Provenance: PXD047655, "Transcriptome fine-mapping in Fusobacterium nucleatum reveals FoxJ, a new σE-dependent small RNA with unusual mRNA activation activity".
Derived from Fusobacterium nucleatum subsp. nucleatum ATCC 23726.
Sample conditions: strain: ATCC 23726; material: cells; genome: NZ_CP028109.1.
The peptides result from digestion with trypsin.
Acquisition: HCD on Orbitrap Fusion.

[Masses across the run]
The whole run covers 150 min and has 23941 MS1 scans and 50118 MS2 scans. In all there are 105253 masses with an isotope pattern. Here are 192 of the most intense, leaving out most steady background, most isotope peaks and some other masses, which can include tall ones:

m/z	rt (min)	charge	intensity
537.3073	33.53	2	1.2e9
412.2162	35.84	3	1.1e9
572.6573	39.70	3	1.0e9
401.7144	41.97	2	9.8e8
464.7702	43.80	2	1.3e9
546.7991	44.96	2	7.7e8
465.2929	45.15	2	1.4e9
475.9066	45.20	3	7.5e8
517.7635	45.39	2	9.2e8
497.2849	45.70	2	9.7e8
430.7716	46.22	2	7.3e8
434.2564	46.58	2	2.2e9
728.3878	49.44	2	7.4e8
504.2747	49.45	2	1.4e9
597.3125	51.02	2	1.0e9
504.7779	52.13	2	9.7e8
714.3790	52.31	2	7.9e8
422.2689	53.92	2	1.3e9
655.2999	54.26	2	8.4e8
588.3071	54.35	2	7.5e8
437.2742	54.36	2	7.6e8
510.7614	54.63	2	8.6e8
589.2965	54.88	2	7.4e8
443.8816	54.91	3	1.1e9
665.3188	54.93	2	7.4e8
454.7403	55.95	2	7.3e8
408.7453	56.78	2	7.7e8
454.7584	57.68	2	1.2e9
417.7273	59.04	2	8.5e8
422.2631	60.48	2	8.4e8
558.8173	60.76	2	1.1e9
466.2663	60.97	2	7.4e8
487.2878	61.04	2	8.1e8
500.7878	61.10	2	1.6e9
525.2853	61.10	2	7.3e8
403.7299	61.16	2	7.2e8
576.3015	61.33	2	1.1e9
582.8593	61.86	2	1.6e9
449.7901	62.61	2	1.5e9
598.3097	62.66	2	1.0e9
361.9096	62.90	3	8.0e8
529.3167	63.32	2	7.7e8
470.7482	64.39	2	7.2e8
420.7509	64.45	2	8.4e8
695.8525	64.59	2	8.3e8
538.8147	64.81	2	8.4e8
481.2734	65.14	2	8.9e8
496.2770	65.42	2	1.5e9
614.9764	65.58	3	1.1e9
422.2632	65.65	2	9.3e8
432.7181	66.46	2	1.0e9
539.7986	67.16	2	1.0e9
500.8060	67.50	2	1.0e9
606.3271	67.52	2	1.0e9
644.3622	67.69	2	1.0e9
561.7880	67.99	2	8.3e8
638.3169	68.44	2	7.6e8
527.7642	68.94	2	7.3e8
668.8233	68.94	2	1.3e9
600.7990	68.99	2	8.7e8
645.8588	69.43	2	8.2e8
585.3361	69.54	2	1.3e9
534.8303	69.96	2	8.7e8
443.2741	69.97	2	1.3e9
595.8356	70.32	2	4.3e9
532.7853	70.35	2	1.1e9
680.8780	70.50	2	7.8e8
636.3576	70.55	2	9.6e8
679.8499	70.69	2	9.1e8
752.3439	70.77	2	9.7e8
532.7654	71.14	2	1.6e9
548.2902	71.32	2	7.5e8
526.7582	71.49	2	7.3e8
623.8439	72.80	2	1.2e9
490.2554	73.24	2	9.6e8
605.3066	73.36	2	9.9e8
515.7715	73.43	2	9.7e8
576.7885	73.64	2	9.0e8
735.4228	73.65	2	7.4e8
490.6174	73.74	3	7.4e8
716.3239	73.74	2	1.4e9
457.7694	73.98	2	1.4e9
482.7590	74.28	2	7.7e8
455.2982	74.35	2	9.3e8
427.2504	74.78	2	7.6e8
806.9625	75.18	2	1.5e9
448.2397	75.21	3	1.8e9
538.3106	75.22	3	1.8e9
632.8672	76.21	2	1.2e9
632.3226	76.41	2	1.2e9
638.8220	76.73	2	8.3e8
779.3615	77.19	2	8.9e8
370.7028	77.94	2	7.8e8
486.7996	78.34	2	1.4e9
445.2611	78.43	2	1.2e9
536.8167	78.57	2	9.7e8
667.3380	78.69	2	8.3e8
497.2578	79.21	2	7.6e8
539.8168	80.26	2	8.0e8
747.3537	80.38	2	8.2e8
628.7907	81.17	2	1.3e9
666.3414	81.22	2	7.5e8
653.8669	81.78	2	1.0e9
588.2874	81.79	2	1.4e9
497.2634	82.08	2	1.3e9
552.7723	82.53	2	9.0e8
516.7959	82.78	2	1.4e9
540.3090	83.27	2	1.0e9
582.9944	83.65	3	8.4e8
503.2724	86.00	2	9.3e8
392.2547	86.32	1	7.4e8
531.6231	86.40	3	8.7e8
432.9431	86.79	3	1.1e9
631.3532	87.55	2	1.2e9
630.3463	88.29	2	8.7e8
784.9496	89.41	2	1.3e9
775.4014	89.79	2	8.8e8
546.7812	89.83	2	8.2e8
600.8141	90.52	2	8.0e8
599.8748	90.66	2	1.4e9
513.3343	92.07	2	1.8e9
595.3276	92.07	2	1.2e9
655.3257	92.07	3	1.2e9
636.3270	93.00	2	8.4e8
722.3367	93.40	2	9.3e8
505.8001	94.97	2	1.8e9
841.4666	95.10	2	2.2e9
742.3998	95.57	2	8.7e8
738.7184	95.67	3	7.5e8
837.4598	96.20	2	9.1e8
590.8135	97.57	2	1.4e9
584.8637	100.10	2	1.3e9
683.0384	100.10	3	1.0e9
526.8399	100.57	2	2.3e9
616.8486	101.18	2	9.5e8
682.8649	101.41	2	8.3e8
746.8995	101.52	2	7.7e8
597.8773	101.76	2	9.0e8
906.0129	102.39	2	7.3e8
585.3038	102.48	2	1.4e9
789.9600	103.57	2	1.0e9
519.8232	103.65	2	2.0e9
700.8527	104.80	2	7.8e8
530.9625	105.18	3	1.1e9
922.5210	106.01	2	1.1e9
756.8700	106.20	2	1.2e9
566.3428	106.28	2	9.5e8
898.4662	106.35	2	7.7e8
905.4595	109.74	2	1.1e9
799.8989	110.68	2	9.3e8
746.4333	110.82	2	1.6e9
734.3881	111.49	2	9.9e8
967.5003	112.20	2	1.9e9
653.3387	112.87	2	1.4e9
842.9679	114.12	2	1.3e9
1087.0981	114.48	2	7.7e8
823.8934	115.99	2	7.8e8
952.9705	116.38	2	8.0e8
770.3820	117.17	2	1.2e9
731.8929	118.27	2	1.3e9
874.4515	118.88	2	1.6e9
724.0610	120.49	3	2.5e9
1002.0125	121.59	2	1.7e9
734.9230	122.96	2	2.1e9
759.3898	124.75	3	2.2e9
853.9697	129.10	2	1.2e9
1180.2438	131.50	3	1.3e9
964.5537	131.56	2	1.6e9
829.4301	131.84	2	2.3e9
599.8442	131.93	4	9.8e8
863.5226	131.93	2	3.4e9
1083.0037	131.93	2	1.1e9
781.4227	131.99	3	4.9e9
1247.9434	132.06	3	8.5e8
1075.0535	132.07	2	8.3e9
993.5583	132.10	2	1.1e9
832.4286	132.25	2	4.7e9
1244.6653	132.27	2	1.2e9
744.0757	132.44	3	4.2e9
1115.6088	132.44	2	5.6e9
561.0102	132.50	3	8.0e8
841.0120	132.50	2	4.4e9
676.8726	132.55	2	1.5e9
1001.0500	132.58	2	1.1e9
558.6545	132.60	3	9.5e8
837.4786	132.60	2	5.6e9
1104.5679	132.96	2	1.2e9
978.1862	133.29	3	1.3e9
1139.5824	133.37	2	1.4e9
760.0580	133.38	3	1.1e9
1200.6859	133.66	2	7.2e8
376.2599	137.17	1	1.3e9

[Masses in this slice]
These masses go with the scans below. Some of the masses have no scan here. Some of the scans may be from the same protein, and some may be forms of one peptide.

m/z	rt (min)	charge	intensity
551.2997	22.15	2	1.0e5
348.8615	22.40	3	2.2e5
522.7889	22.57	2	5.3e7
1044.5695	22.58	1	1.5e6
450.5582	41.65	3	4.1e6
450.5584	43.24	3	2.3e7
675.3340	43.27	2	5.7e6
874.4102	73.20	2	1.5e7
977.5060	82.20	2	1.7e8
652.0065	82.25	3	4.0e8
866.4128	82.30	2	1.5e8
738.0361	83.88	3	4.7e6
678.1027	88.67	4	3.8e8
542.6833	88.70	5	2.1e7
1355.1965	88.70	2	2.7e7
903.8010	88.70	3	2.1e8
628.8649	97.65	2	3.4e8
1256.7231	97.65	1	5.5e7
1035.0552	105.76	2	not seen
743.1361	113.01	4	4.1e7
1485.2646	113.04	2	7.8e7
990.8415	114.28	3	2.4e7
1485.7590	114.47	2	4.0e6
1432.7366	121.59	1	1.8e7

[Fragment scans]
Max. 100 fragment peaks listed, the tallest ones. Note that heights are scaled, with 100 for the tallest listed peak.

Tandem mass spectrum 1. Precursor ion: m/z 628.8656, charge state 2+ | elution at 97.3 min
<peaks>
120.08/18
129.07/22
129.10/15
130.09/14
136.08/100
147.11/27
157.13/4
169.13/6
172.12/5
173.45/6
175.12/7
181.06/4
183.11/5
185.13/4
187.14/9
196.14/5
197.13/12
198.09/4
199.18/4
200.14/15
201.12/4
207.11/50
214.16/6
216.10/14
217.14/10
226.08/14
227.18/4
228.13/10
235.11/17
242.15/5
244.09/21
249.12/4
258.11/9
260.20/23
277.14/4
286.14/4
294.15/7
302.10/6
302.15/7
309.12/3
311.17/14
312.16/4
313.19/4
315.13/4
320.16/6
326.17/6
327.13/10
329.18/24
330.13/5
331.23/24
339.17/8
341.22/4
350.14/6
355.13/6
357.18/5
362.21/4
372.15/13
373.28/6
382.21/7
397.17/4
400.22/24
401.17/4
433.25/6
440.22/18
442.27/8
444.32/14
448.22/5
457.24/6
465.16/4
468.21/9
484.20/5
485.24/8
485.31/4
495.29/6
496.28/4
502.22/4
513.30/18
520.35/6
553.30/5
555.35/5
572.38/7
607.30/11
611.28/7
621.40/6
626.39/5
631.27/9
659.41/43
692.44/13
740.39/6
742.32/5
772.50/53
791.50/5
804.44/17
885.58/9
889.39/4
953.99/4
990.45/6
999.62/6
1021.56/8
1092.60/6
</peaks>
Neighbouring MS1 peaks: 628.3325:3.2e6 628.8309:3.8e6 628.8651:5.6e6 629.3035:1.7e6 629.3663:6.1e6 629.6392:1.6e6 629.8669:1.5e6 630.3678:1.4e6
What each peak is: 129.07 = b2+, 129.10 = y1-H2O+, 130.09 = y1-NH3+, 147.11 = y1+, 258.11 = b3+, 260.20 = y2+, 311.17 = int(LSQ-H2O), 313.19 = int(QIA), 315.13 = int(AEN), 329.18 = int(LSQ), 331.23 = y3+, 339.17 = int(ENI-H2O), 341.22 = int(NIL), 355.13 = b4-NH3+, 357.18 = int(ENI), 372.15 = b4+, 400.22 = int(SQIA), 442.27 = int(ILSQ), 444.32 = y4+, 457.24 = a5+, 468.21 = b5-NH3+, 485.24 = b5+, 555.35 = y5-NH3+, 572.38 = y5+, 659.41 = y6+, 772.50 = y7+, 885.58 = y8+, 999.62 = y9+
Matches: {"GAENILSQIAIK": 0.99}
From: Tyrosine phenol-lyase (tpl, Q8RHM6)

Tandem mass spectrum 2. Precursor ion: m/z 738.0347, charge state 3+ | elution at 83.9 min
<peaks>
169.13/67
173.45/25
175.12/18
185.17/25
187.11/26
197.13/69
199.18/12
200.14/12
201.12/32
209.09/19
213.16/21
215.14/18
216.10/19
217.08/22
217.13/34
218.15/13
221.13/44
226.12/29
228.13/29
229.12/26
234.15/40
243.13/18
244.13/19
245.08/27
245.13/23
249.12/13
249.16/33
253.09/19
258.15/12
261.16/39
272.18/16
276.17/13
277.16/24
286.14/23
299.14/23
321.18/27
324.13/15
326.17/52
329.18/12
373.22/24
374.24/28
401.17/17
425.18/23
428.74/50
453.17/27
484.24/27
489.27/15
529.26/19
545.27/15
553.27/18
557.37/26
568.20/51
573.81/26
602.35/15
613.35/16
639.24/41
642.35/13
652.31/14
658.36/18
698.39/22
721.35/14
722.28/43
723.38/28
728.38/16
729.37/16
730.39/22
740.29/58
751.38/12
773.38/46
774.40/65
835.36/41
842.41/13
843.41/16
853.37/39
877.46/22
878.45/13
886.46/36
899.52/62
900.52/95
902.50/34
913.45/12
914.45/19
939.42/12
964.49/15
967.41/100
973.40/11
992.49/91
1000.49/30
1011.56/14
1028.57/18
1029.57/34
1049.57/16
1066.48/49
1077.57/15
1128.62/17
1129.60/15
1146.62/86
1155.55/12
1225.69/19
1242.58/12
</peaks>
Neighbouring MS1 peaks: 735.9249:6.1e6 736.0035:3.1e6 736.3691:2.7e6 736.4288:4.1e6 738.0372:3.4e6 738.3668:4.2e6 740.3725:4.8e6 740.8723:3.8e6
What each peak is: 217.08 = a2+, 244.13 = y2-NH3+, 245.08 = b2+, 261.16 = y2+, 286.14 = int(GDI), 324.13 = int(AHD), 329.18 = int(TLN), 373.22 = int(PFK), 374.24 = y3+, 401.17 = int(GDID), 425.18 = a4+, 453.17 = b4+, 489.27 = y4+, 545.27 = int(PFKGD), 568.20 = b5+, 573.81 = y10++, 602.35 = y5+, 639.24 = b6+, 658.36 = int(PFKGDI), 722.28 = b7-H2O+, 740.29 = b7+, 774.40 = y7+, 835.36 = b8-H2O+, 853.37 = b8+, 902.50 = y8+, 939.42 = a9+, 967.41 = b9+, 1049.57 = y9+, 1066.48 = b10+, 1146.62 = y10+
Matches: {"DEAHDATLNVPFKGDIDLNK": 0.99}
From: Tyrosine phenol-lyase (tpl, Q8RHM6)

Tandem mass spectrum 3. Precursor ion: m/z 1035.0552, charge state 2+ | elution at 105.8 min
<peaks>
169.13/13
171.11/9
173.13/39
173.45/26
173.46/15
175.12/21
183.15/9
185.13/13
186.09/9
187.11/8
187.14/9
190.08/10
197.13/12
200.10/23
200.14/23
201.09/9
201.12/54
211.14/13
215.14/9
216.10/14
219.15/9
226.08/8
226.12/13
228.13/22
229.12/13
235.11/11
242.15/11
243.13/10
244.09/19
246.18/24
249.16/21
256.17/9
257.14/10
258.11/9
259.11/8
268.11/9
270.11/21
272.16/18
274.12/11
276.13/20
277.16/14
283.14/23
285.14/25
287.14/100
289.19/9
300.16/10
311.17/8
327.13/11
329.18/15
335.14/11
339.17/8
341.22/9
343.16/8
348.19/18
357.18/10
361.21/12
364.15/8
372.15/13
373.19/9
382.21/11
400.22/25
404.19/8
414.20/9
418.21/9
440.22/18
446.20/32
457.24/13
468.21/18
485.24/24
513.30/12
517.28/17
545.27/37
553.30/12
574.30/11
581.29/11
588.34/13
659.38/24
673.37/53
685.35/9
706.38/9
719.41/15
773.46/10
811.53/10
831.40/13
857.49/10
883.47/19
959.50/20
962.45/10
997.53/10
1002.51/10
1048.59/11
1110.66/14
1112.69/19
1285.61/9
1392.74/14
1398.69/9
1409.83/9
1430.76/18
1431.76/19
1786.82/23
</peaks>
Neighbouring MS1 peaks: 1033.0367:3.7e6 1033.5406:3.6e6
Compared with scan 1, the neutral mass is about 812.38 Da heavier. Recurring here: that scan's b3+, b4+ and b5+. Moved by the same mass: scan 1's y1+ to 959.50 (y9+ here).
What each peak is: 190.08 = y2+, 258.11 = b3+, 270.11 = y3-NH3+, 287.14 = y3+, 372.15 = b4+, 457.24 = a5+, 468.21 = b5-NH3+, 485.24 = b5+, 581.29 = b6-NH3+, 659.38 = b13-H2O++, 685.35 = b7+, 831.40 = y8+, 883.47 = b17-NH3++, 959.50 = y9+, 997.53 = b10+
Matches: {"GAENILSQIAIKPGQYVPGN": 0.90}
From: Tyrosine phenol-lyase (tpl, Q8RHM6)

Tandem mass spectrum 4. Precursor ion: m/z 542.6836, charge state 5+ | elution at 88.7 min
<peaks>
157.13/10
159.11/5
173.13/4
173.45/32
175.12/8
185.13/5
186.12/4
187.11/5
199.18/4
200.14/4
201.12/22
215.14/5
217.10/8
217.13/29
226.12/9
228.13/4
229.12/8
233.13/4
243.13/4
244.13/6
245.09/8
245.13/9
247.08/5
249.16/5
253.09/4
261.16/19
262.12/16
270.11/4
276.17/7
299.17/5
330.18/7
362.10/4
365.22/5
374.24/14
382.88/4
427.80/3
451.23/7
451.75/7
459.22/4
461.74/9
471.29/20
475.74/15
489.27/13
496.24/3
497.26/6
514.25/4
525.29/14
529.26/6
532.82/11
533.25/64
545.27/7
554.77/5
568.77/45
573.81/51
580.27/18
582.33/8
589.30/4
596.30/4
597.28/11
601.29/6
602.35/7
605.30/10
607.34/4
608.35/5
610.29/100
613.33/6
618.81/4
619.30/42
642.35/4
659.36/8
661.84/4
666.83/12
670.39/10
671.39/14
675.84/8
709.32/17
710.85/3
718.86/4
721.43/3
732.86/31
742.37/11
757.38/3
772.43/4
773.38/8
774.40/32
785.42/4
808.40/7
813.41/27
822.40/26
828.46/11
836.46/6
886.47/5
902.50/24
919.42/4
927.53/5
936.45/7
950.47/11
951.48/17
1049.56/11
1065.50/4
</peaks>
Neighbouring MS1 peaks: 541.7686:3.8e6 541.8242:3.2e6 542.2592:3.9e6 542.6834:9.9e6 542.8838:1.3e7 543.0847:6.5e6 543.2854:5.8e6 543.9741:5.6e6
Against scan 2, this peptide measures about 497.30 Da heavier. Recurring here: that scan's y2+, y3+, y4+, y5+, y7+, y8+, y9+ and y10++. Moved by the same mass: scan 2's b2+ to 742.37 (b6+ here), b4+ to 950.47 (b8+ here), b5+ to 1065.50 (b9+ here).
What each peak is: 186.12 = int(KG), 200.14 = int(LN-CO), 201.12 = a2+, 215.14 = int(TL), 217.13 = int(PF-CO), 228.13 = int(LN), 229.12 = b2+, 244.13 = y2-NH3+, 245.13 = int(PF), 253.09 = int(HD), 261.16 = y2+, 276.17 = int(FK), 374.24 = y3+, 382.88 = y10+++, 451.75 = y8++, 475.74 = b8++, 489.27 = y4+, 525.29 = y9++, 533.25 = b9++, 545.27 = int(PFKGD), 568.77 = b10++, 573.81 = y10++, 602.35 = y5+, 610.29 = b11-H2O++, 613.33 = b5+, 619.30 = b11++, 666.83 = b12-H2O++, 675.84 = b12++, 732.86 = b13++, 742.37 = b6+, 757.38 = y7-NH3+, 773.38 = b14-H2O++, 774.40 = y7+, 785.42 = a7+, 813.41 = b7+, 822.40 = b15-NH3++, 902.50 = y8+, 950.47 = b8+, 1049.56 = y9+, 1065.50 = b9+
Matches: {"DIIRDEAHDATLNVPFKGDIDLNK": 0.99}
From: Tyrosine phenol-lyase (tpl, Q8RHM6)
Probably co-isolated: FNLEEFER, charge 2, m/z 542.26; its peaks: 175.12 = y1+, 262.12 = b2+, 451.23 = y3+, 580.27 = y4+, 709.32 = y5+, 936.45 = y7+

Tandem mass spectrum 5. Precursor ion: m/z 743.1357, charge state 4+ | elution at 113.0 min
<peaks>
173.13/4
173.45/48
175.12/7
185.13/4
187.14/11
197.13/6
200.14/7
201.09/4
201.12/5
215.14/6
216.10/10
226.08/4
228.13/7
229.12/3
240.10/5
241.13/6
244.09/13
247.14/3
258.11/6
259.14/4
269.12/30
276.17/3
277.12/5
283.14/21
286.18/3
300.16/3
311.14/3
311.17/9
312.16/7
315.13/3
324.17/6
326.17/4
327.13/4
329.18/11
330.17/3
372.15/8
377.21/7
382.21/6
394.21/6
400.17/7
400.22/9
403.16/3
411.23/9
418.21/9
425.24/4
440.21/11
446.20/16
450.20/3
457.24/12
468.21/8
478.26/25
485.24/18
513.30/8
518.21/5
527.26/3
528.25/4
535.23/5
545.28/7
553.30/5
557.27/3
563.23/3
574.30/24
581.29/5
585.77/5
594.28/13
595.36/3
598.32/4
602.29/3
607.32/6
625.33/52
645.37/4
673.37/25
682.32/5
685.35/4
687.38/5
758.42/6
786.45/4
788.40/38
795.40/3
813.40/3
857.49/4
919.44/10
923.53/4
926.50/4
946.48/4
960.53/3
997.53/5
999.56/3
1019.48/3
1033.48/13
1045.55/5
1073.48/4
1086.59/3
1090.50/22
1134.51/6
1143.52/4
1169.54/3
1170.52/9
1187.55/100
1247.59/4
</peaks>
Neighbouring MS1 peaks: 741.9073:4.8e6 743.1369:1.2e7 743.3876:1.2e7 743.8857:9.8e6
Compared with scan 3, the neutral mass is about 900.42 Da heavier. The peaks in common include scan 3's b3+, b4+, b5+, b7+ and b10+. Shifted by that mass: scan 3's y2+ to 1090.50 (y9+ here), y3+ to 1187.55 (y10+ here).
What each peak is: 173.13 = int(LS-CO), 175.12 = y1+, 185.13 = int(IA), 197.13 = int(VP), 200.14 = int(NI-CO), 201.09 = int(AE), 201.12 = int(LS), 216.10 = int(SQ), 226.08 = int(EN-H2O), 228.13 = int(NI), 240.10 = b3-H2O+, 244.09 = int(EN), 258.11 = b3+, 259.14 = y2-NH3+, 269.12 = int(PGN), 276.17 = y2+, 283.14 = int(PGQ), 311.14 = int(YF), 311.17 = int(LSQ-H2O), 315.13 = int(AEN), 329.18 = int(LSQ), 372.15 = b4+, 377.21 = y3+, 400.17 = int(PGNM), 400.22 = int(SQIA), 411.23 = int(KPGQ), 446.20 = int(PGQY), 457.24 = a5+, 468.21 = b5-NH3+, 478.26 = y4+, 485.24 = b5+, 545.28 = int(PGQYV), 563.23 = int(PGNMY), 581.29 = b6-NH3+, 585.77 = y10-NH3++, 594.28 = y10++, 598.32 = b6+, 607.32 = y5-H2O+, 625.33 = y5+, 685.35 = b7+, 788.40 = y6+, 795.40 = b8-H2O+, 813.40 = b8+, 919.44 = y7+, 926.50 = b9+, 997.53 = b10+, 1033.48 = y8+, 1073.48 = y9-NH3+, 1090.50 = y9+, 1169.54 = y10-H2O+, 1170.52 = y10-NH3+, 1187.55 = y10+
Matches: {"GAENILSQIAIKPGQYVPGNMYFTTTR": 0.99}
From: Tyrosine phenol-lyase (tpl, Q8RHM6)

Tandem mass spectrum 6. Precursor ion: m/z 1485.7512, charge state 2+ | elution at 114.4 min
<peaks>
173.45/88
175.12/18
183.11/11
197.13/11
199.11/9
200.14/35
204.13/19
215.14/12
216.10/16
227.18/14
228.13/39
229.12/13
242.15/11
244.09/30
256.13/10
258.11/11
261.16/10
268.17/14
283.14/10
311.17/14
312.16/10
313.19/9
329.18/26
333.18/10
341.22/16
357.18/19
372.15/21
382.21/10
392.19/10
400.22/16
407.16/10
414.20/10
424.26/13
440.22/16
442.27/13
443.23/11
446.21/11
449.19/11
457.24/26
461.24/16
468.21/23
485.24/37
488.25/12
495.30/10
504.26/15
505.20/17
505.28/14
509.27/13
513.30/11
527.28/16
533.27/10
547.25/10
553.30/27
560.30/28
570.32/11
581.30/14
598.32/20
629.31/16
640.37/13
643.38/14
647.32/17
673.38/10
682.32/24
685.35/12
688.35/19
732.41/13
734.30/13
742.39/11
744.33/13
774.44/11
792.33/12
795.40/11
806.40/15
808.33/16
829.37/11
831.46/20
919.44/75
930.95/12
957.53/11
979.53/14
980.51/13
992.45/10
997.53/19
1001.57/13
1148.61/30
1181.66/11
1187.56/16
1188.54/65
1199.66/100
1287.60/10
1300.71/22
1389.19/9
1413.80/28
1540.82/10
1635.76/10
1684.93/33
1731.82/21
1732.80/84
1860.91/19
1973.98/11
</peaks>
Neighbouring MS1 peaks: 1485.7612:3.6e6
Against scan 5, the neutral mass is about 0.97 Da heavier. Recurring here: scan 5's b3+, b4+, b5+, b6+, b7+, b10+, y1+ and y7+. Shifted by that mass: scan 5's y10+ to 1188.54.
What each peak is: 175.12 = y1+, 258.11 = b3+, 283.14 = int(PGQ), 311.17 = int(LSQ-H2O), 313.19 = int(QIA), 329.18 = int(LSQ), 341.22 = int(NIL), 357.18 = int(ENI), 372.15 = b4+, 400.22 = int(SQIA), 442.27 = int(ILSQ), 446.21 = int(PGQY), 457.24 = a5+, 461.24 = y4-NH3+, 468.21 = b5-NH3+, 485.24 = b5+, 488.25 = int(QYVP), 570.32 = a6+, 581.30 = b6-NH3+, 598.32 = b6+, 685.35 = b7+, 795.40 = b8-H2O+, 919.44 = y7+, 930.95 = y16++, 979.53 = b10-H2O+, 980.51 = b10-NH3+, 997.53 = b10+, 1188.54 = y10+, 1287.60 = y11+, 1635.76 = y14+, 1732.80 = y15+, 1860.91 = y16+, 1973.98 = y17+
Matches: {"GAENILSQIAIKPGQYVPGN[Deamidated]MYFTTTR": 0.98}
From: Tyrosine phenol-lyase (tpl, Q8RHM6)

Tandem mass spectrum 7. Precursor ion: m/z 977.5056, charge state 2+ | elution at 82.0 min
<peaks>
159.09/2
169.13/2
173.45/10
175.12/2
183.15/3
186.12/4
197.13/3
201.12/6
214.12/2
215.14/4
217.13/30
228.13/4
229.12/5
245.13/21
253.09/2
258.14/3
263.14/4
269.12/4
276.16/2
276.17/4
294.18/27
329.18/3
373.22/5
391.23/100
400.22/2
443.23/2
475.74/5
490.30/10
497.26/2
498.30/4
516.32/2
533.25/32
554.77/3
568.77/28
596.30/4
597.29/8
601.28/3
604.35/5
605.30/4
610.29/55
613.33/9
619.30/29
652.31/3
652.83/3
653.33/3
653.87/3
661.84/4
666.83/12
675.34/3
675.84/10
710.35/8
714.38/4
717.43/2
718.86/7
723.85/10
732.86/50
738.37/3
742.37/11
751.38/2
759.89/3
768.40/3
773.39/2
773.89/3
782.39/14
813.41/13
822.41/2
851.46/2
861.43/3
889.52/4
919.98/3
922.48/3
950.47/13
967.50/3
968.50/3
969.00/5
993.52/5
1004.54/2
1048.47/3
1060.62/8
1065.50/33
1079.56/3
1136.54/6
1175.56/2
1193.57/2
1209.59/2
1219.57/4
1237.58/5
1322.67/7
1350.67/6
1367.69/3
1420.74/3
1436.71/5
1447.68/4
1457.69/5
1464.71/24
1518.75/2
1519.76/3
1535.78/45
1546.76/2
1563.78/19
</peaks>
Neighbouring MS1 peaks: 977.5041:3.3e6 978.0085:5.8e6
Against scan 4, the neutral mass is about 755.38 Da lighter. The peaks in common include that scan's b8+, b8++, b9+, b9++, b10++, b11++, b12++ and b13++. Shifted by that mass: scan 4's y9+ to 294.18 (y2+ here).
What each peak is: 169.13 = int(VP-CO), 186.12 = int(NV-CO), 197.13 = int(VP), 201.12 = a2+, 214.12 = int(NV), 215.14 = int(TL), 217.13 = int(PF-CO), 228.13 = int(LN), 229.12 = b2+, 245.13 = int(PF), 253.09 = int(HD), 276.17 = y2-H2O+, 294.18 = y2+, 329.18 = int(TLN), 373.22 = y3-H2O+, 391.23 = y3+, 400.22 = int(ATLN), 475.74 = b8++, 490.30 = y4+, 498.30 = b4+, 533.25 = b9++, 568.77 = b10++, 604.35 = y5+, 610.29 = b11-H2O++, 613.33 = b5+, 619.30 = b11++, 666.83 = b12-H2O++, 675.84 = b12++, 714.38 = a6+, 717.43 = y6+, 723.85 = b13-H2O++, 732.86 = b13++, 742.37 = b6+, 773.39 = b14-H2O++, 773.89 = b14-NH3++, 782.39 = b14++, 813.41 = b7+, 822.41 = b15-NH3++, 889.52 = y8+, 922.48 = a8+, 950.47 = b8+, 968.50 = prec-H2O++, 969.00 = prec-NH3++, 1004.54 = y9+, 1048.47 = b9-NH3+, 1065.50 = b9+, 1136.54 = b10+, 1209.59 = a11+, 1219.57 = b11-H2O+, 1237.58 = b11+, 1322.67 = a12+, 1350.67 = b12+, 1436.71 = a13+, 1447.68 = b13-NH3+, 1464.71 = b13+, 1535.78 = a14+, 1546.76 = b14-NH3+, 1563.78 = b14+
Matches: {"DIIRDEAHDATLNVPFK": 0.99}
From: Tyrosine phenol-lyase (tpl, Q8RHM6)

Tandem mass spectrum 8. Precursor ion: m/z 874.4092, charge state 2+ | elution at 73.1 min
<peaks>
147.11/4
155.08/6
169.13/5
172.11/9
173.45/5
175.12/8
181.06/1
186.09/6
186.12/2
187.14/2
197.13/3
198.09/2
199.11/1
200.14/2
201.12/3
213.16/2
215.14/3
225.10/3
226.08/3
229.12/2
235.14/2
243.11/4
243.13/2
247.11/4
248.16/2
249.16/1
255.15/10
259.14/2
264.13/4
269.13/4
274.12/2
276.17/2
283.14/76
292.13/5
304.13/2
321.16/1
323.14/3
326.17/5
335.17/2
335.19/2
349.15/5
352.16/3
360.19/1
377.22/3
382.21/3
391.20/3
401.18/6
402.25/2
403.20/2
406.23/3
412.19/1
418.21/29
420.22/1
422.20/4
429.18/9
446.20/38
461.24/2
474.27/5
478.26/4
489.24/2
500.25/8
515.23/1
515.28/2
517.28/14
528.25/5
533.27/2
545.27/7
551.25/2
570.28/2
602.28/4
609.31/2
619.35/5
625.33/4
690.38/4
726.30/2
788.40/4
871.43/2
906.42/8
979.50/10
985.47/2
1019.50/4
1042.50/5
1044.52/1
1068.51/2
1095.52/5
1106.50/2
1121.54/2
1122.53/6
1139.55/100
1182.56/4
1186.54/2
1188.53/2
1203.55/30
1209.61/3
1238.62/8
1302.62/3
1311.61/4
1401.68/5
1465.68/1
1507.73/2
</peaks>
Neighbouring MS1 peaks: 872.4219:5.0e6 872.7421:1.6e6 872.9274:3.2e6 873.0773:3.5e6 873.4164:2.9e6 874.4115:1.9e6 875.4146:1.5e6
Compared with scan 5, the neutral mass is about 1221.71 Da lighter. Shared peaks include that scan's y1+, y2+, y3+, y4+, y5+ and y6+.
What each peak is: 155.08 = b2+, 175.12 = y1+, 255.15 = a3+, 259.14 = y2-NH3+, 269.13 = int(PGN), 276.17 = y2+, 283.14 = b3+, 349.15 = int(GQY), 360.19 = y3-NH3+, 377.22 = y3+, 391.20 = int(QYV), 412.19 = int(YFT), 418.21 = a4+, 429.18 = b4-NH3+, 446.20 = b4+, 461.24 = y4-NH3+, 478.26 = y4+, 517.28 = a5+, 528.25 = b5-NH3+, 545.27 = b5+, 570.28 = y10-CH4SO++, 602.28 = y10++, 625.33 = y5+, 726.30 = int(PGNM[Oxidation]YF), 788.40 = y6+, 871.43 = y7-CH4SO+, 985.47 = y8-CH4SO+, 1042.50 = y9-CH4SO+, 1106.50 = y9+, 1139.55 = y10-CH4SO+, 1203.55 = y10+, 1238.62 = y11-CH4SO+, 1302.62 = y11+, 1401.68 = y12-CH4SO+, 1465.68 = y12+
Matches: {"PGQYVPGNM[Oxidation]YFTTTR": 0.99}
From: Tyrosine phenol-lyase (tpl, Q8RHM6)

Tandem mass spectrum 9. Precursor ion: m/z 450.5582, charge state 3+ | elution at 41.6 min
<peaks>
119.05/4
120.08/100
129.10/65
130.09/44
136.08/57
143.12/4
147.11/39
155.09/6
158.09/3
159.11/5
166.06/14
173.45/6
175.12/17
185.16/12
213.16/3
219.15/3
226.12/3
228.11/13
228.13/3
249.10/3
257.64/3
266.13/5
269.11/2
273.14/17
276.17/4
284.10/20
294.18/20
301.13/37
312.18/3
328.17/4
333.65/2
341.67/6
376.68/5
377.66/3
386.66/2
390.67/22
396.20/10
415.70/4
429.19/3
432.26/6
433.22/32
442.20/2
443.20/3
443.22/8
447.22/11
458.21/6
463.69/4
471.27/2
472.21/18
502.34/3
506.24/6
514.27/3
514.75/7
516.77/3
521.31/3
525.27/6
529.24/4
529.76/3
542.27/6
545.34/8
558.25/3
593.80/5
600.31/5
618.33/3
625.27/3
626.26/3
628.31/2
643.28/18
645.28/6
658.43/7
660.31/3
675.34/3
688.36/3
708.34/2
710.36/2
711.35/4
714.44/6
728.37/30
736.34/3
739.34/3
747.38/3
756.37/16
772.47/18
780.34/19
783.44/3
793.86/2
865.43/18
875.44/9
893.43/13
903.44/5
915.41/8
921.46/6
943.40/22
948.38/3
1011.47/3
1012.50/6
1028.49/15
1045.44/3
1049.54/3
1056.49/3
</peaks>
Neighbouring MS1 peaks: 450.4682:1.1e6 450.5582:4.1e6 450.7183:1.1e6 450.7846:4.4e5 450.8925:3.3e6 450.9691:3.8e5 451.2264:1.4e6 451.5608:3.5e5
What each peak is: 120.08 = imm F, 129.10 = y1-H2O+, 130.09 = y1-NH3+, 136.08 = imm Y, 147.11 = y1+, 228.13 = int(GGI), 273.14 = a2+, 276.17 = y2-H2O+, 294.18 = y2+, 301.13 = b2+, 396.20 = y10+++, 429.19 = b3+, 463.69 = b8-NH3++, 472.21 = b8++, 516.77 = y9-NH3++, 521.31 = y5+, 525.27 = y9++, 529.24 = int(QERN[Deamidated]), 593.80 = y10++, 915.41 = a8+, 943.40 = b8+, 1028.49 = a9+, 1049.54 = y9+, 1056.49 = b9+
Matches: {"YHQERN[Deamidated]GGIFK": 0.95}
From: Tyrosine phenol-lyase (tpl, Q8RHM6)

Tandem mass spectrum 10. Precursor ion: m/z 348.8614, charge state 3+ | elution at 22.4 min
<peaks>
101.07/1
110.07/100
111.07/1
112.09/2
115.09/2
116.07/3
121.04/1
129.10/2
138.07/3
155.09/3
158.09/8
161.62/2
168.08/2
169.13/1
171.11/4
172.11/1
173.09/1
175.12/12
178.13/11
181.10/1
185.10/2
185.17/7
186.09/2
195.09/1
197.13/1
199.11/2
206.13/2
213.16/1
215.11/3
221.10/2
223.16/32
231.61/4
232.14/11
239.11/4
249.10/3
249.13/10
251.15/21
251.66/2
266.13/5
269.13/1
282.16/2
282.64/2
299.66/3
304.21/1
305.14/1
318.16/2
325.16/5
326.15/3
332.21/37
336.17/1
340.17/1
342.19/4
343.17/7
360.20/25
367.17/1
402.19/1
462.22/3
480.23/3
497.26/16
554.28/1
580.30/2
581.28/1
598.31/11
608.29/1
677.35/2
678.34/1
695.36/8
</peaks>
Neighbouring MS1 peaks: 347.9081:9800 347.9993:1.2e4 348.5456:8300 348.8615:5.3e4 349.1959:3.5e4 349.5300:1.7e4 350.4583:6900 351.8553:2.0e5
What each peak is: 101.07 = imm Q, 110.07 = imm H, 112.09 = imm R-NH3, 158.09 = y1-NH3+, 169.13 = int(VP-CO), 171.11 = int(PT-CO), 175.12 = y1+, 181.10 = int(PT-H2O), 185.17 = int(IV-CO), 186.09 = int(QG), 197.13 = int(VP), 199.11 = int(PT), 213.16 = int(IV), 215.11 = y2-NH3+, 221.10 = int(TH-H2O), 223.16 = a2+, 232.14 = y2+, 239.11 = int(TH), 249.13 = y4++, 251.15 = b2+, 266.13 = int(HQ), 299.66 = y5++, 318.16 = int(PTH-H2O), 332.21 = b3-H2O+, 336.17 = int(PTH), 342.19 = y3-H2O+, 343.17 = y3-NH3+, 360.20 = y3+, 367.17 = int(THQ), 480.23 = y4-NH3+, 497.26 = y4+, 580.30 = y5-H2O+, 581.28 = y5-NH3+, 598.31 = y5+, 677.35 = y6-H2O+, 678.34 = y6-NH3+, 695.36 = y6+
Matches: {"HIVPTHQGR": 0.99}
From: Tyrosine phenol-lyase (tpl, Q8RHM6)

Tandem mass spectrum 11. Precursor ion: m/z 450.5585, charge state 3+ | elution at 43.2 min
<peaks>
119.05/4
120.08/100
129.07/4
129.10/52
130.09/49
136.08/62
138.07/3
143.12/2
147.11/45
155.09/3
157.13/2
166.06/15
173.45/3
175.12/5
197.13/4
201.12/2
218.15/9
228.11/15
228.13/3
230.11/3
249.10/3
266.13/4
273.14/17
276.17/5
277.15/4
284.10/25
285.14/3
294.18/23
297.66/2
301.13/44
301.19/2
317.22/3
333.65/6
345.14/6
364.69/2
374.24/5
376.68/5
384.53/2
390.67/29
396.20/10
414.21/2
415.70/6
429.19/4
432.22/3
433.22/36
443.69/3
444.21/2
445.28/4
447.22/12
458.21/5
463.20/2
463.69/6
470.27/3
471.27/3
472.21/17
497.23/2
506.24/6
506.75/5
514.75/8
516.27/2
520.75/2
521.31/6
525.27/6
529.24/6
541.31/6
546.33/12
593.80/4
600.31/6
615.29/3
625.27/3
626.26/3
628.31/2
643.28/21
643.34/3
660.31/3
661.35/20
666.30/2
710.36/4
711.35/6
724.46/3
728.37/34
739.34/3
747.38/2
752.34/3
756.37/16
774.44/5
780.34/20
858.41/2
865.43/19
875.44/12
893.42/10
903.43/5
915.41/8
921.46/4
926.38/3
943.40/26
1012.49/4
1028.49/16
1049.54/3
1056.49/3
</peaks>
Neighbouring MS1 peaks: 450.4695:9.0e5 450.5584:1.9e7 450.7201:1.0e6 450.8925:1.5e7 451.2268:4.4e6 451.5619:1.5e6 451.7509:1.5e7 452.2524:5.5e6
The same precursor as scan 9, but 2 min later. Shared peaks include scan 9's b9+, y1+, y2+, y5+, y9+, y9++, y10++ and y10+++.
What each peak is: 120.08 = imm F, 129.10 = y1-H2O+, 130.09 = y1-NH3+, 136.08 = imm Y, 147.11 = y1+, 228.13 = int(GGI), 266.13 = int(HQ), 273.14 = a2+, 276.17 = y2-H2O+, 277.15 = y2-NH3+, 294.18 = y2+, 301.13 = b2+, 396.20 = y10+++, 414.21 = int(QER), 429.19 = b3+, 443.69 = b7++, 463.20 = b8-H2O++, 463.69 = b8-NH3++, 472.21 = b8++, 516.27 = y9-H2O++, 521.31 = y5+, 525.27 = y9++, 529.24 = int(QERN[Deamidated]), 593.80 = y10++, 915.41 = a8+, 926.38 = b8-NH3+, 943.40 = b8+, 1028.49 = a9+, 1049.54 = y9+, 1056.49 = b9+
Matches: {"YHQERN[Deamidated]GGIFK": 0.95}
From: Tyrosine phenol-lyase (tpl, Q8RHM6)

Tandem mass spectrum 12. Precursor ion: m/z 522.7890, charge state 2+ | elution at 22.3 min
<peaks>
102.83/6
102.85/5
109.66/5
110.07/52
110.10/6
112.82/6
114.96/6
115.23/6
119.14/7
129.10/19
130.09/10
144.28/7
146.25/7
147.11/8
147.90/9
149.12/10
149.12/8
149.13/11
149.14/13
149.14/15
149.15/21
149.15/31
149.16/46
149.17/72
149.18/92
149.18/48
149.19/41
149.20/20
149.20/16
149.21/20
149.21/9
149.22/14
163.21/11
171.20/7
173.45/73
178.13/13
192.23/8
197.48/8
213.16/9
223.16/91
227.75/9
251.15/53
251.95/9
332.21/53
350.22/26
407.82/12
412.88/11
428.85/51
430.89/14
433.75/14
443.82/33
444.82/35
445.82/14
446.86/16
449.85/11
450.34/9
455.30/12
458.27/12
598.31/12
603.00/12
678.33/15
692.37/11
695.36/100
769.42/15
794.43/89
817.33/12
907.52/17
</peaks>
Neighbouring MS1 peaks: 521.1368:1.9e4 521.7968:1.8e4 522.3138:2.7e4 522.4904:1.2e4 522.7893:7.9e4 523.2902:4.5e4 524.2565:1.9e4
Same neutral mass as scan 10, at another charge and at about the same time. Recurring here: scan 10's b2+, y5+ and y6+.
What each peak is: 110.07 = imm H, 223.16 = a2+, 251.15 = b2+, 332.21 = b3-H2O+, 350.22 = b3+, 598.31 = y5+, 678.33 = y6-NH3+, 695.36 = y6+, 794.43 = y7+, 907.52 = y8+
Matches: {"HIVPTHQGR": 0.95}
From: Tyrosine phenol-lyase (tpl, Q8RHM6)

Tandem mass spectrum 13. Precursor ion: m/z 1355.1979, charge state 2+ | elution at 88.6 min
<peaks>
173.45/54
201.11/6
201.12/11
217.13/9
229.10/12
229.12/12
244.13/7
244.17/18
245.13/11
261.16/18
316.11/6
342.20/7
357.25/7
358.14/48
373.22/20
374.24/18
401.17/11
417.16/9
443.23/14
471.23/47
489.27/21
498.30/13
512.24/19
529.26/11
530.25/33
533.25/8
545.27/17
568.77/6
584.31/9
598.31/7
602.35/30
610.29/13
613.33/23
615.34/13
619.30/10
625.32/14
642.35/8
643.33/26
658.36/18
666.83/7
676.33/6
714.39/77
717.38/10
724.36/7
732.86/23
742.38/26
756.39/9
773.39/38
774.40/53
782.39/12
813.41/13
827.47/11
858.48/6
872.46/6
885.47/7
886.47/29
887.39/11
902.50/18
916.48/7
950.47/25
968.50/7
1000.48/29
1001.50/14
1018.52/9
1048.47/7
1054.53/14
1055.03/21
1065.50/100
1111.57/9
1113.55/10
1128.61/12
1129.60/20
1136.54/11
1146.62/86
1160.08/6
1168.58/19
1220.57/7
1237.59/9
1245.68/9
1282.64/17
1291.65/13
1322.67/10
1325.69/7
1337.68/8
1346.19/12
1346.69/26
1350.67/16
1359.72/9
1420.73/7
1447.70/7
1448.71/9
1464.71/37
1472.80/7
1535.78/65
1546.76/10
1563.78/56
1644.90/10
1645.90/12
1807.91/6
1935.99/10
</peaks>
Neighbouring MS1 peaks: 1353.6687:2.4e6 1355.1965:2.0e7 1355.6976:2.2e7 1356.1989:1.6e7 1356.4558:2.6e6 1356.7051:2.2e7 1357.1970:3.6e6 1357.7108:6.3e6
Same neutral mass as scan 4, at another charge and at about the same time. Shared peaks include scan 4's b9+, b13++, y2+, y3+, y4+, y5+, y7+ and y8+.
What each peak is: 201.12 = a2+, 217.13 = int(PF-CO), 229.12 = b2+, 244.13 = y2-NH3+, 245.13 = int(PF), 261.16 = y2+, 316.11 = int(DEA), 342.20 = b3+, 373.22 = int(PFK), 374.24 = y3+, 401.17 = int(GDID), 489.27 = y4+, 498.30 = b4+, 545.27 = int(PFKGD), 602.35 = y5+, 613.33 = b5+, 658.36 = int(PFKGDI), 666.83 = b12-H2O++, 717.38 = y6+, 724.36 = b6-H2O+, 732.86 = b13++, 742.38 = b6+, 756.39 = y7-H2O+, 773.39 = b14-H2O++, 774.40 = y7+, 782.39 = b14++, 813.41 = b7+, 885.47 = y8-NH3+, 902.50 = y8+, 950.47 = b8+, 968.50 = b17++, 1048.47 = b9-NH3+, 1054.53 = b19++, 1055.03 = b19++ M+1, 1065.50 = b9+, 1128.61 = y10-H2O+, 1129.60 = y10-NH3+, 1136.54 = b10+, 1146.62 = y10+, 1160.08 = b21-NH3++, 1168.58 = b21++, 1237.59 = b11+, 1245.68 = y11+, 1322.67 = a12+, 1346.19 = prec-H2O++, 1346.69 = prec-NH3++, 1350.67 = b12+, 1359.72 = y12+, 1464.71 = b13+, 1472.80 = y13+, 1535.78 = a14+, 1546.76 = b14-NH3+, 1563.78 = b14+, 1644.90 = y15+, 1645.90 = y15+ M+1, 1807.91 = b16+, 1935.99 = b17+
Matches: {"DIIRDEAHDATLNVPFKGDIDLNK": 0.99}
From: Tyrosine phenol-lyase (tpl, Q8RHM6)

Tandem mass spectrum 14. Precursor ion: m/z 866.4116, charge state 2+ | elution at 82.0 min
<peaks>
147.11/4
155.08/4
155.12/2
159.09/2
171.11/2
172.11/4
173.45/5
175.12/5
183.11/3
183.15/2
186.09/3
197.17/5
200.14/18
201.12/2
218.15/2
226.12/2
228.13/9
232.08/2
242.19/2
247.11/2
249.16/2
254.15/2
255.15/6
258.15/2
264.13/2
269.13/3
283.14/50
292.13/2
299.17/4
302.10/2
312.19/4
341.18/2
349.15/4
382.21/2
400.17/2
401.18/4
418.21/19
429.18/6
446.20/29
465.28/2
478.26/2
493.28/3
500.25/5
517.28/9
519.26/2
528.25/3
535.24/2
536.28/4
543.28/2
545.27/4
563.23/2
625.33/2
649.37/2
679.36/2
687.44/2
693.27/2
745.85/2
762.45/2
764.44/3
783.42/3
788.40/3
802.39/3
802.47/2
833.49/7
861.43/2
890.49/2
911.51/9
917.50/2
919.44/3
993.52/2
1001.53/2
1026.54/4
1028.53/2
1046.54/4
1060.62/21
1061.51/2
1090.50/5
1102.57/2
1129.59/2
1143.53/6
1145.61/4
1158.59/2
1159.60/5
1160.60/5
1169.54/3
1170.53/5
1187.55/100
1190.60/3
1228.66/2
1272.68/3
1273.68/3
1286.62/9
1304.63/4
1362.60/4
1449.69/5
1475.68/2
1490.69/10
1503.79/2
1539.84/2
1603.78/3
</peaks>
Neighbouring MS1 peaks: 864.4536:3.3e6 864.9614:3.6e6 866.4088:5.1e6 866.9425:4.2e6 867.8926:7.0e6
Against scan 8, the neutral mass is about 16.00 Da lighter. The peaks in common include scan 8's b2+, b3+, b4+, b5+, y1+, y4+, y5+ and y6+. Moved by the same mass: scan 8's y9+ to 1090.50, y10+ to 1187.55, y11+ to 1286.62, y12+ to 1449.69.
What each peak is: 155.08 = b2+, 175.12 = y1+, 186.09 = int(GQ), 254.15 = int(VPG), 255.15 = a3+, 264.13 = int(QY-CO), 269.13 = int(PGN), 283.14 = b3+, 292.13 = int(QY), 349.15 = int(GQY), 400.17 = int(PGNM), 418.21 = a4+, 429.18 = b4-NH3+, 446.20 = b4+, 478.26 = y4+, 517.28 = a5+, 528.25 = b5-NH3+, 545.27 = b5+, 563.23 = int(PGNMY), 625.33 = y5+, 788.40 = y6+, 919.44 = y7+, 1090.50 = y9+, 1169.54 = y10-H2O+, 1170.53 = y10-NH3+, 1187.55 = y10+, 1286.62 = y11+, 1449.69 = y12+
Matches: {"PGQYVPGNMYFTTTR": 0.99}
From: Tyrosine phenol-lyase (tpl, Q8RHM6)

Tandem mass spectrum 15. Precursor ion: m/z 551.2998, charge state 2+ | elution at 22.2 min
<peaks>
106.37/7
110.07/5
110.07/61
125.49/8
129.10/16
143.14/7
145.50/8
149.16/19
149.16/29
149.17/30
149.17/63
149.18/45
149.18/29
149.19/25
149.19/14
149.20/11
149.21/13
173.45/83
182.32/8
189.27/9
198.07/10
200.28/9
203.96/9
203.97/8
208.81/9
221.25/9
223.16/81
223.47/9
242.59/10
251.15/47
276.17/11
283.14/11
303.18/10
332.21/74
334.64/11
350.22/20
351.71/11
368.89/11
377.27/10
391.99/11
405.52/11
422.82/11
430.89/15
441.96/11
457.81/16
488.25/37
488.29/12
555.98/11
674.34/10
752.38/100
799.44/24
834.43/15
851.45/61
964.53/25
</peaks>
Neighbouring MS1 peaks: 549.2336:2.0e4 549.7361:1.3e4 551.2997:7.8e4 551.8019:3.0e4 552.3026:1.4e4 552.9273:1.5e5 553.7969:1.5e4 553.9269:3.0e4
What each peak is: 110.07 = imm H, 223.16 = a2+, 251.15 = b2+, 332.21 = b3-H2O+, 350.22 = b3+, 752.38 = y6+, 834.43 = y7-NH3+, 851.45 = y7+, 964.53 = y8+
Matches: {"HIVPTH[Carbamidomethyl]QGR": 0.35, "another sequence or form": 0.65}
From: Tyrosine phenol-lyase (tpl, Q8RHM6), if the peptide is right

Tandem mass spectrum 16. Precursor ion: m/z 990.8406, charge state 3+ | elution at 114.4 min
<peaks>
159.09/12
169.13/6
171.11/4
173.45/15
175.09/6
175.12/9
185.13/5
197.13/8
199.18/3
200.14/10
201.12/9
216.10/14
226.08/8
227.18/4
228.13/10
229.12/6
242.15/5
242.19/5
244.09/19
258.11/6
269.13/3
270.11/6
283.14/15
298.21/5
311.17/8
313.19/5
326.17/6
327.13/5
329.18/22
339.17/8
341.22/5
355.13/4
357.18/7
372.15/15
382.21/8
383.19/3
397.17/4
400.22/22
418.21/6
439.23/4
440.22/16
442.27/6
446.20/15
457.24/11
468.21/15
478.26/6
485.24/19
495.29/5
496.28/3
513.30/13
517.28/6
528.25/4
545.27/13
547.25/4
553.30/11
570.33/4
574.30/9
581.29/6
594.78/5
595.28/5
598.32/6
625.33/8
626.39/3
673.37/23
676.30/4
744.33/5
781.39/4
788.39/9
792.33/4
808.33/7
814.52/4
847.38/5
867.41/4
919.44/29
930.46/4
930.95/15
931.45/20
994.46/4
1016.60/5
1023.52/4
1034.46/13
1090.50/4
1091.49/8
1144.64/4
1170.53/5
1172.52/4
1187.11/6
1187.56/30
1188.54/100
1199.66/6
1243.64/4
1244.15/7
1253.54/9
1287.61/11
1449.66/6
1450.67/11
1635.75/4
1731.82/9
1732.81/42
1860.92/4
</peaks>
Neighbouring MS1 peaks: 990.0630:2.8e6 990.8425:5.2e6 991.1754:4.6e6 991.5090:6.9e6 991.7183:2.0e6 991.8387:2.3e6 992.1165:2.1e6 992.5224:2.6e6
The same neutral mass as scan 6, at another charge and at about the same time. The peaks in common include that scan's y1+, y7+, y10+, y11+, y14+, y15+, y16+ and y16++.
What each peak is: 175.12 = y1+, 258.11 = b3+, 270.11 = int(PGN[Deamidated]), 283.14 = int(PGQ), 298.21 = int(IAI), 311.17 = int(LSQ-H2O), 313.19 = int(QIA), 329.18 = int(LSQ), 339.17 = int(ENI-H2O), 341.22 = int(NIL), 355.13 = b4-NH3+, 357.18 = int(ENI), 372.15 = b4+, 400.22 = int(SQIA), 442.27 = int(ILSQ), 446.20 = int(PGQY), 457.24 = a5+, 468.21 = b5-NH3+, 478.26 = y4+, 485.24 = b5+, 545.27 = int(PGQYV), 570.33 = a6+, 581.29 = b6-NH3+, 594.78 = y10++, 595.28 = y10++ M+1, 598.32 = b6+, 625.33 = y5+, 788.39 = y6+, 919.44 = y7+, 930.95 = y16++, 931.45 = y16++ M+1, 1034.46 = y8+, 1091.49 = y9+, 1170.53 = y10-H2O+, 1187.11 = y21++, 1188.54 = y10+, 1243.64 = y22++, 1244.15 = y22++ M+1, 1287.61 = y11+, 1450.67 = y12+, 1635.75 = y14+, 1732.81 = y15+, 1860.92 = y16+
Matches: {"GAENILSQIAIKPGQYVPGN[Deamidated]MYFTTTR": 0.99}
From: Tyrosine phenol-lyase (tpl, Q8RHM6)

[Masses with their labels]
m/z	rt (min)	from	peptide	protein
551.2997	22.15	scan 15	HIVPTH[Carbamidomethyl]QGR (only a guess)	tpl, if the peptide is right
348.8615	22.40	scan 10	HIVPTHQGR	tpl
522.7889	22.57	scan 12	HIVPTHQGR	tpl
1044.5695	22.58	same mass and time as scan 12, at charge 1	HIVPTHQGR	tpl
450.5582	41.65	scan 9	YHQERN[Deamidated]GGIFK	tpl
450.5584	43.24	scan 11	YHQERN[Deamidated]GGIFK	tpl
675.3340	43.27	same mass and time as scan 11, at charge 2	YHQERN[Deamidated]GGIFK	tpl
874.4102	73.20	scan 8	PGQYVPGNM[Oxidation]YFTTTR	tpl
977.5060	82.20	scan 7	DIIRDEAHDATLNVPFK	tpl
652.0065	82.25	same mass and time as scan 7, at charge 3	DIIRDEAHDATLNVPFK	tpl
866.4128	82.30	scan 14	PGQYVPGNMYFTTTR	tpl
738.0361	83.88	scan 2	DEAHDATLNVPFKGDIDLNK	tpl
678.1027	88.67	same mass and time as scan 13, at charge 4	DIIRDEAHDATLNVPFKGDIDLNK	tpl
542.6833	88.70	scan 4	DIIRDEAHDATLNVPFKGDIDLNK	tpl
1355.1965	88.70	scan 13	DIIRDEAHDATLNVPFKGDIDLNK	tpl
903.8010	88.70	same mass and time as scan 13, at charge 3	DIIRDEAHDATLNVPFKGDIDLNK	tpl
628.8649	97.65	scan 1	GAENILSQIAIK	tpl
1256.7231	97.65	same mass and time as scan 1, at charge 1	GAENILSQIAIK	tpl
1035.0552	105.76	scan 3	GAENILSQIAIKPGQYVPGN	tpl
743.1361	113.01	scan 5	GAENILSQIAIKPGQYVPGNMYFTTTR	tpl
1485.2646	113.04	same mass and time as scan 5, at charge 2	GAENILSQIAIKPGQYVPGNMYFTTTR	tpl
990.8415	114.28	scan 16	GAENILSQIAIKPGQYVPGN[Deamidated]MYFTTTR	tpl
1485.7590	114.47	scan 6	GAENILSQIAIKPGQYVPGN[Deamidated]MYFTTTR	tpl
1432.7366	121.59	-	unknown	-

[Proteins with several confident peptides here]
- Scans 1, 2, 3, 4, 5, 6, 7, 8, 9, 10, 11, 12, 13, 14 and 16: 9 peptides of Tyrosine phenol-lyase (tpl, Q8RHM6). These scans cover residues 95-165 of its 460 residues. Scan 15 may belong here too.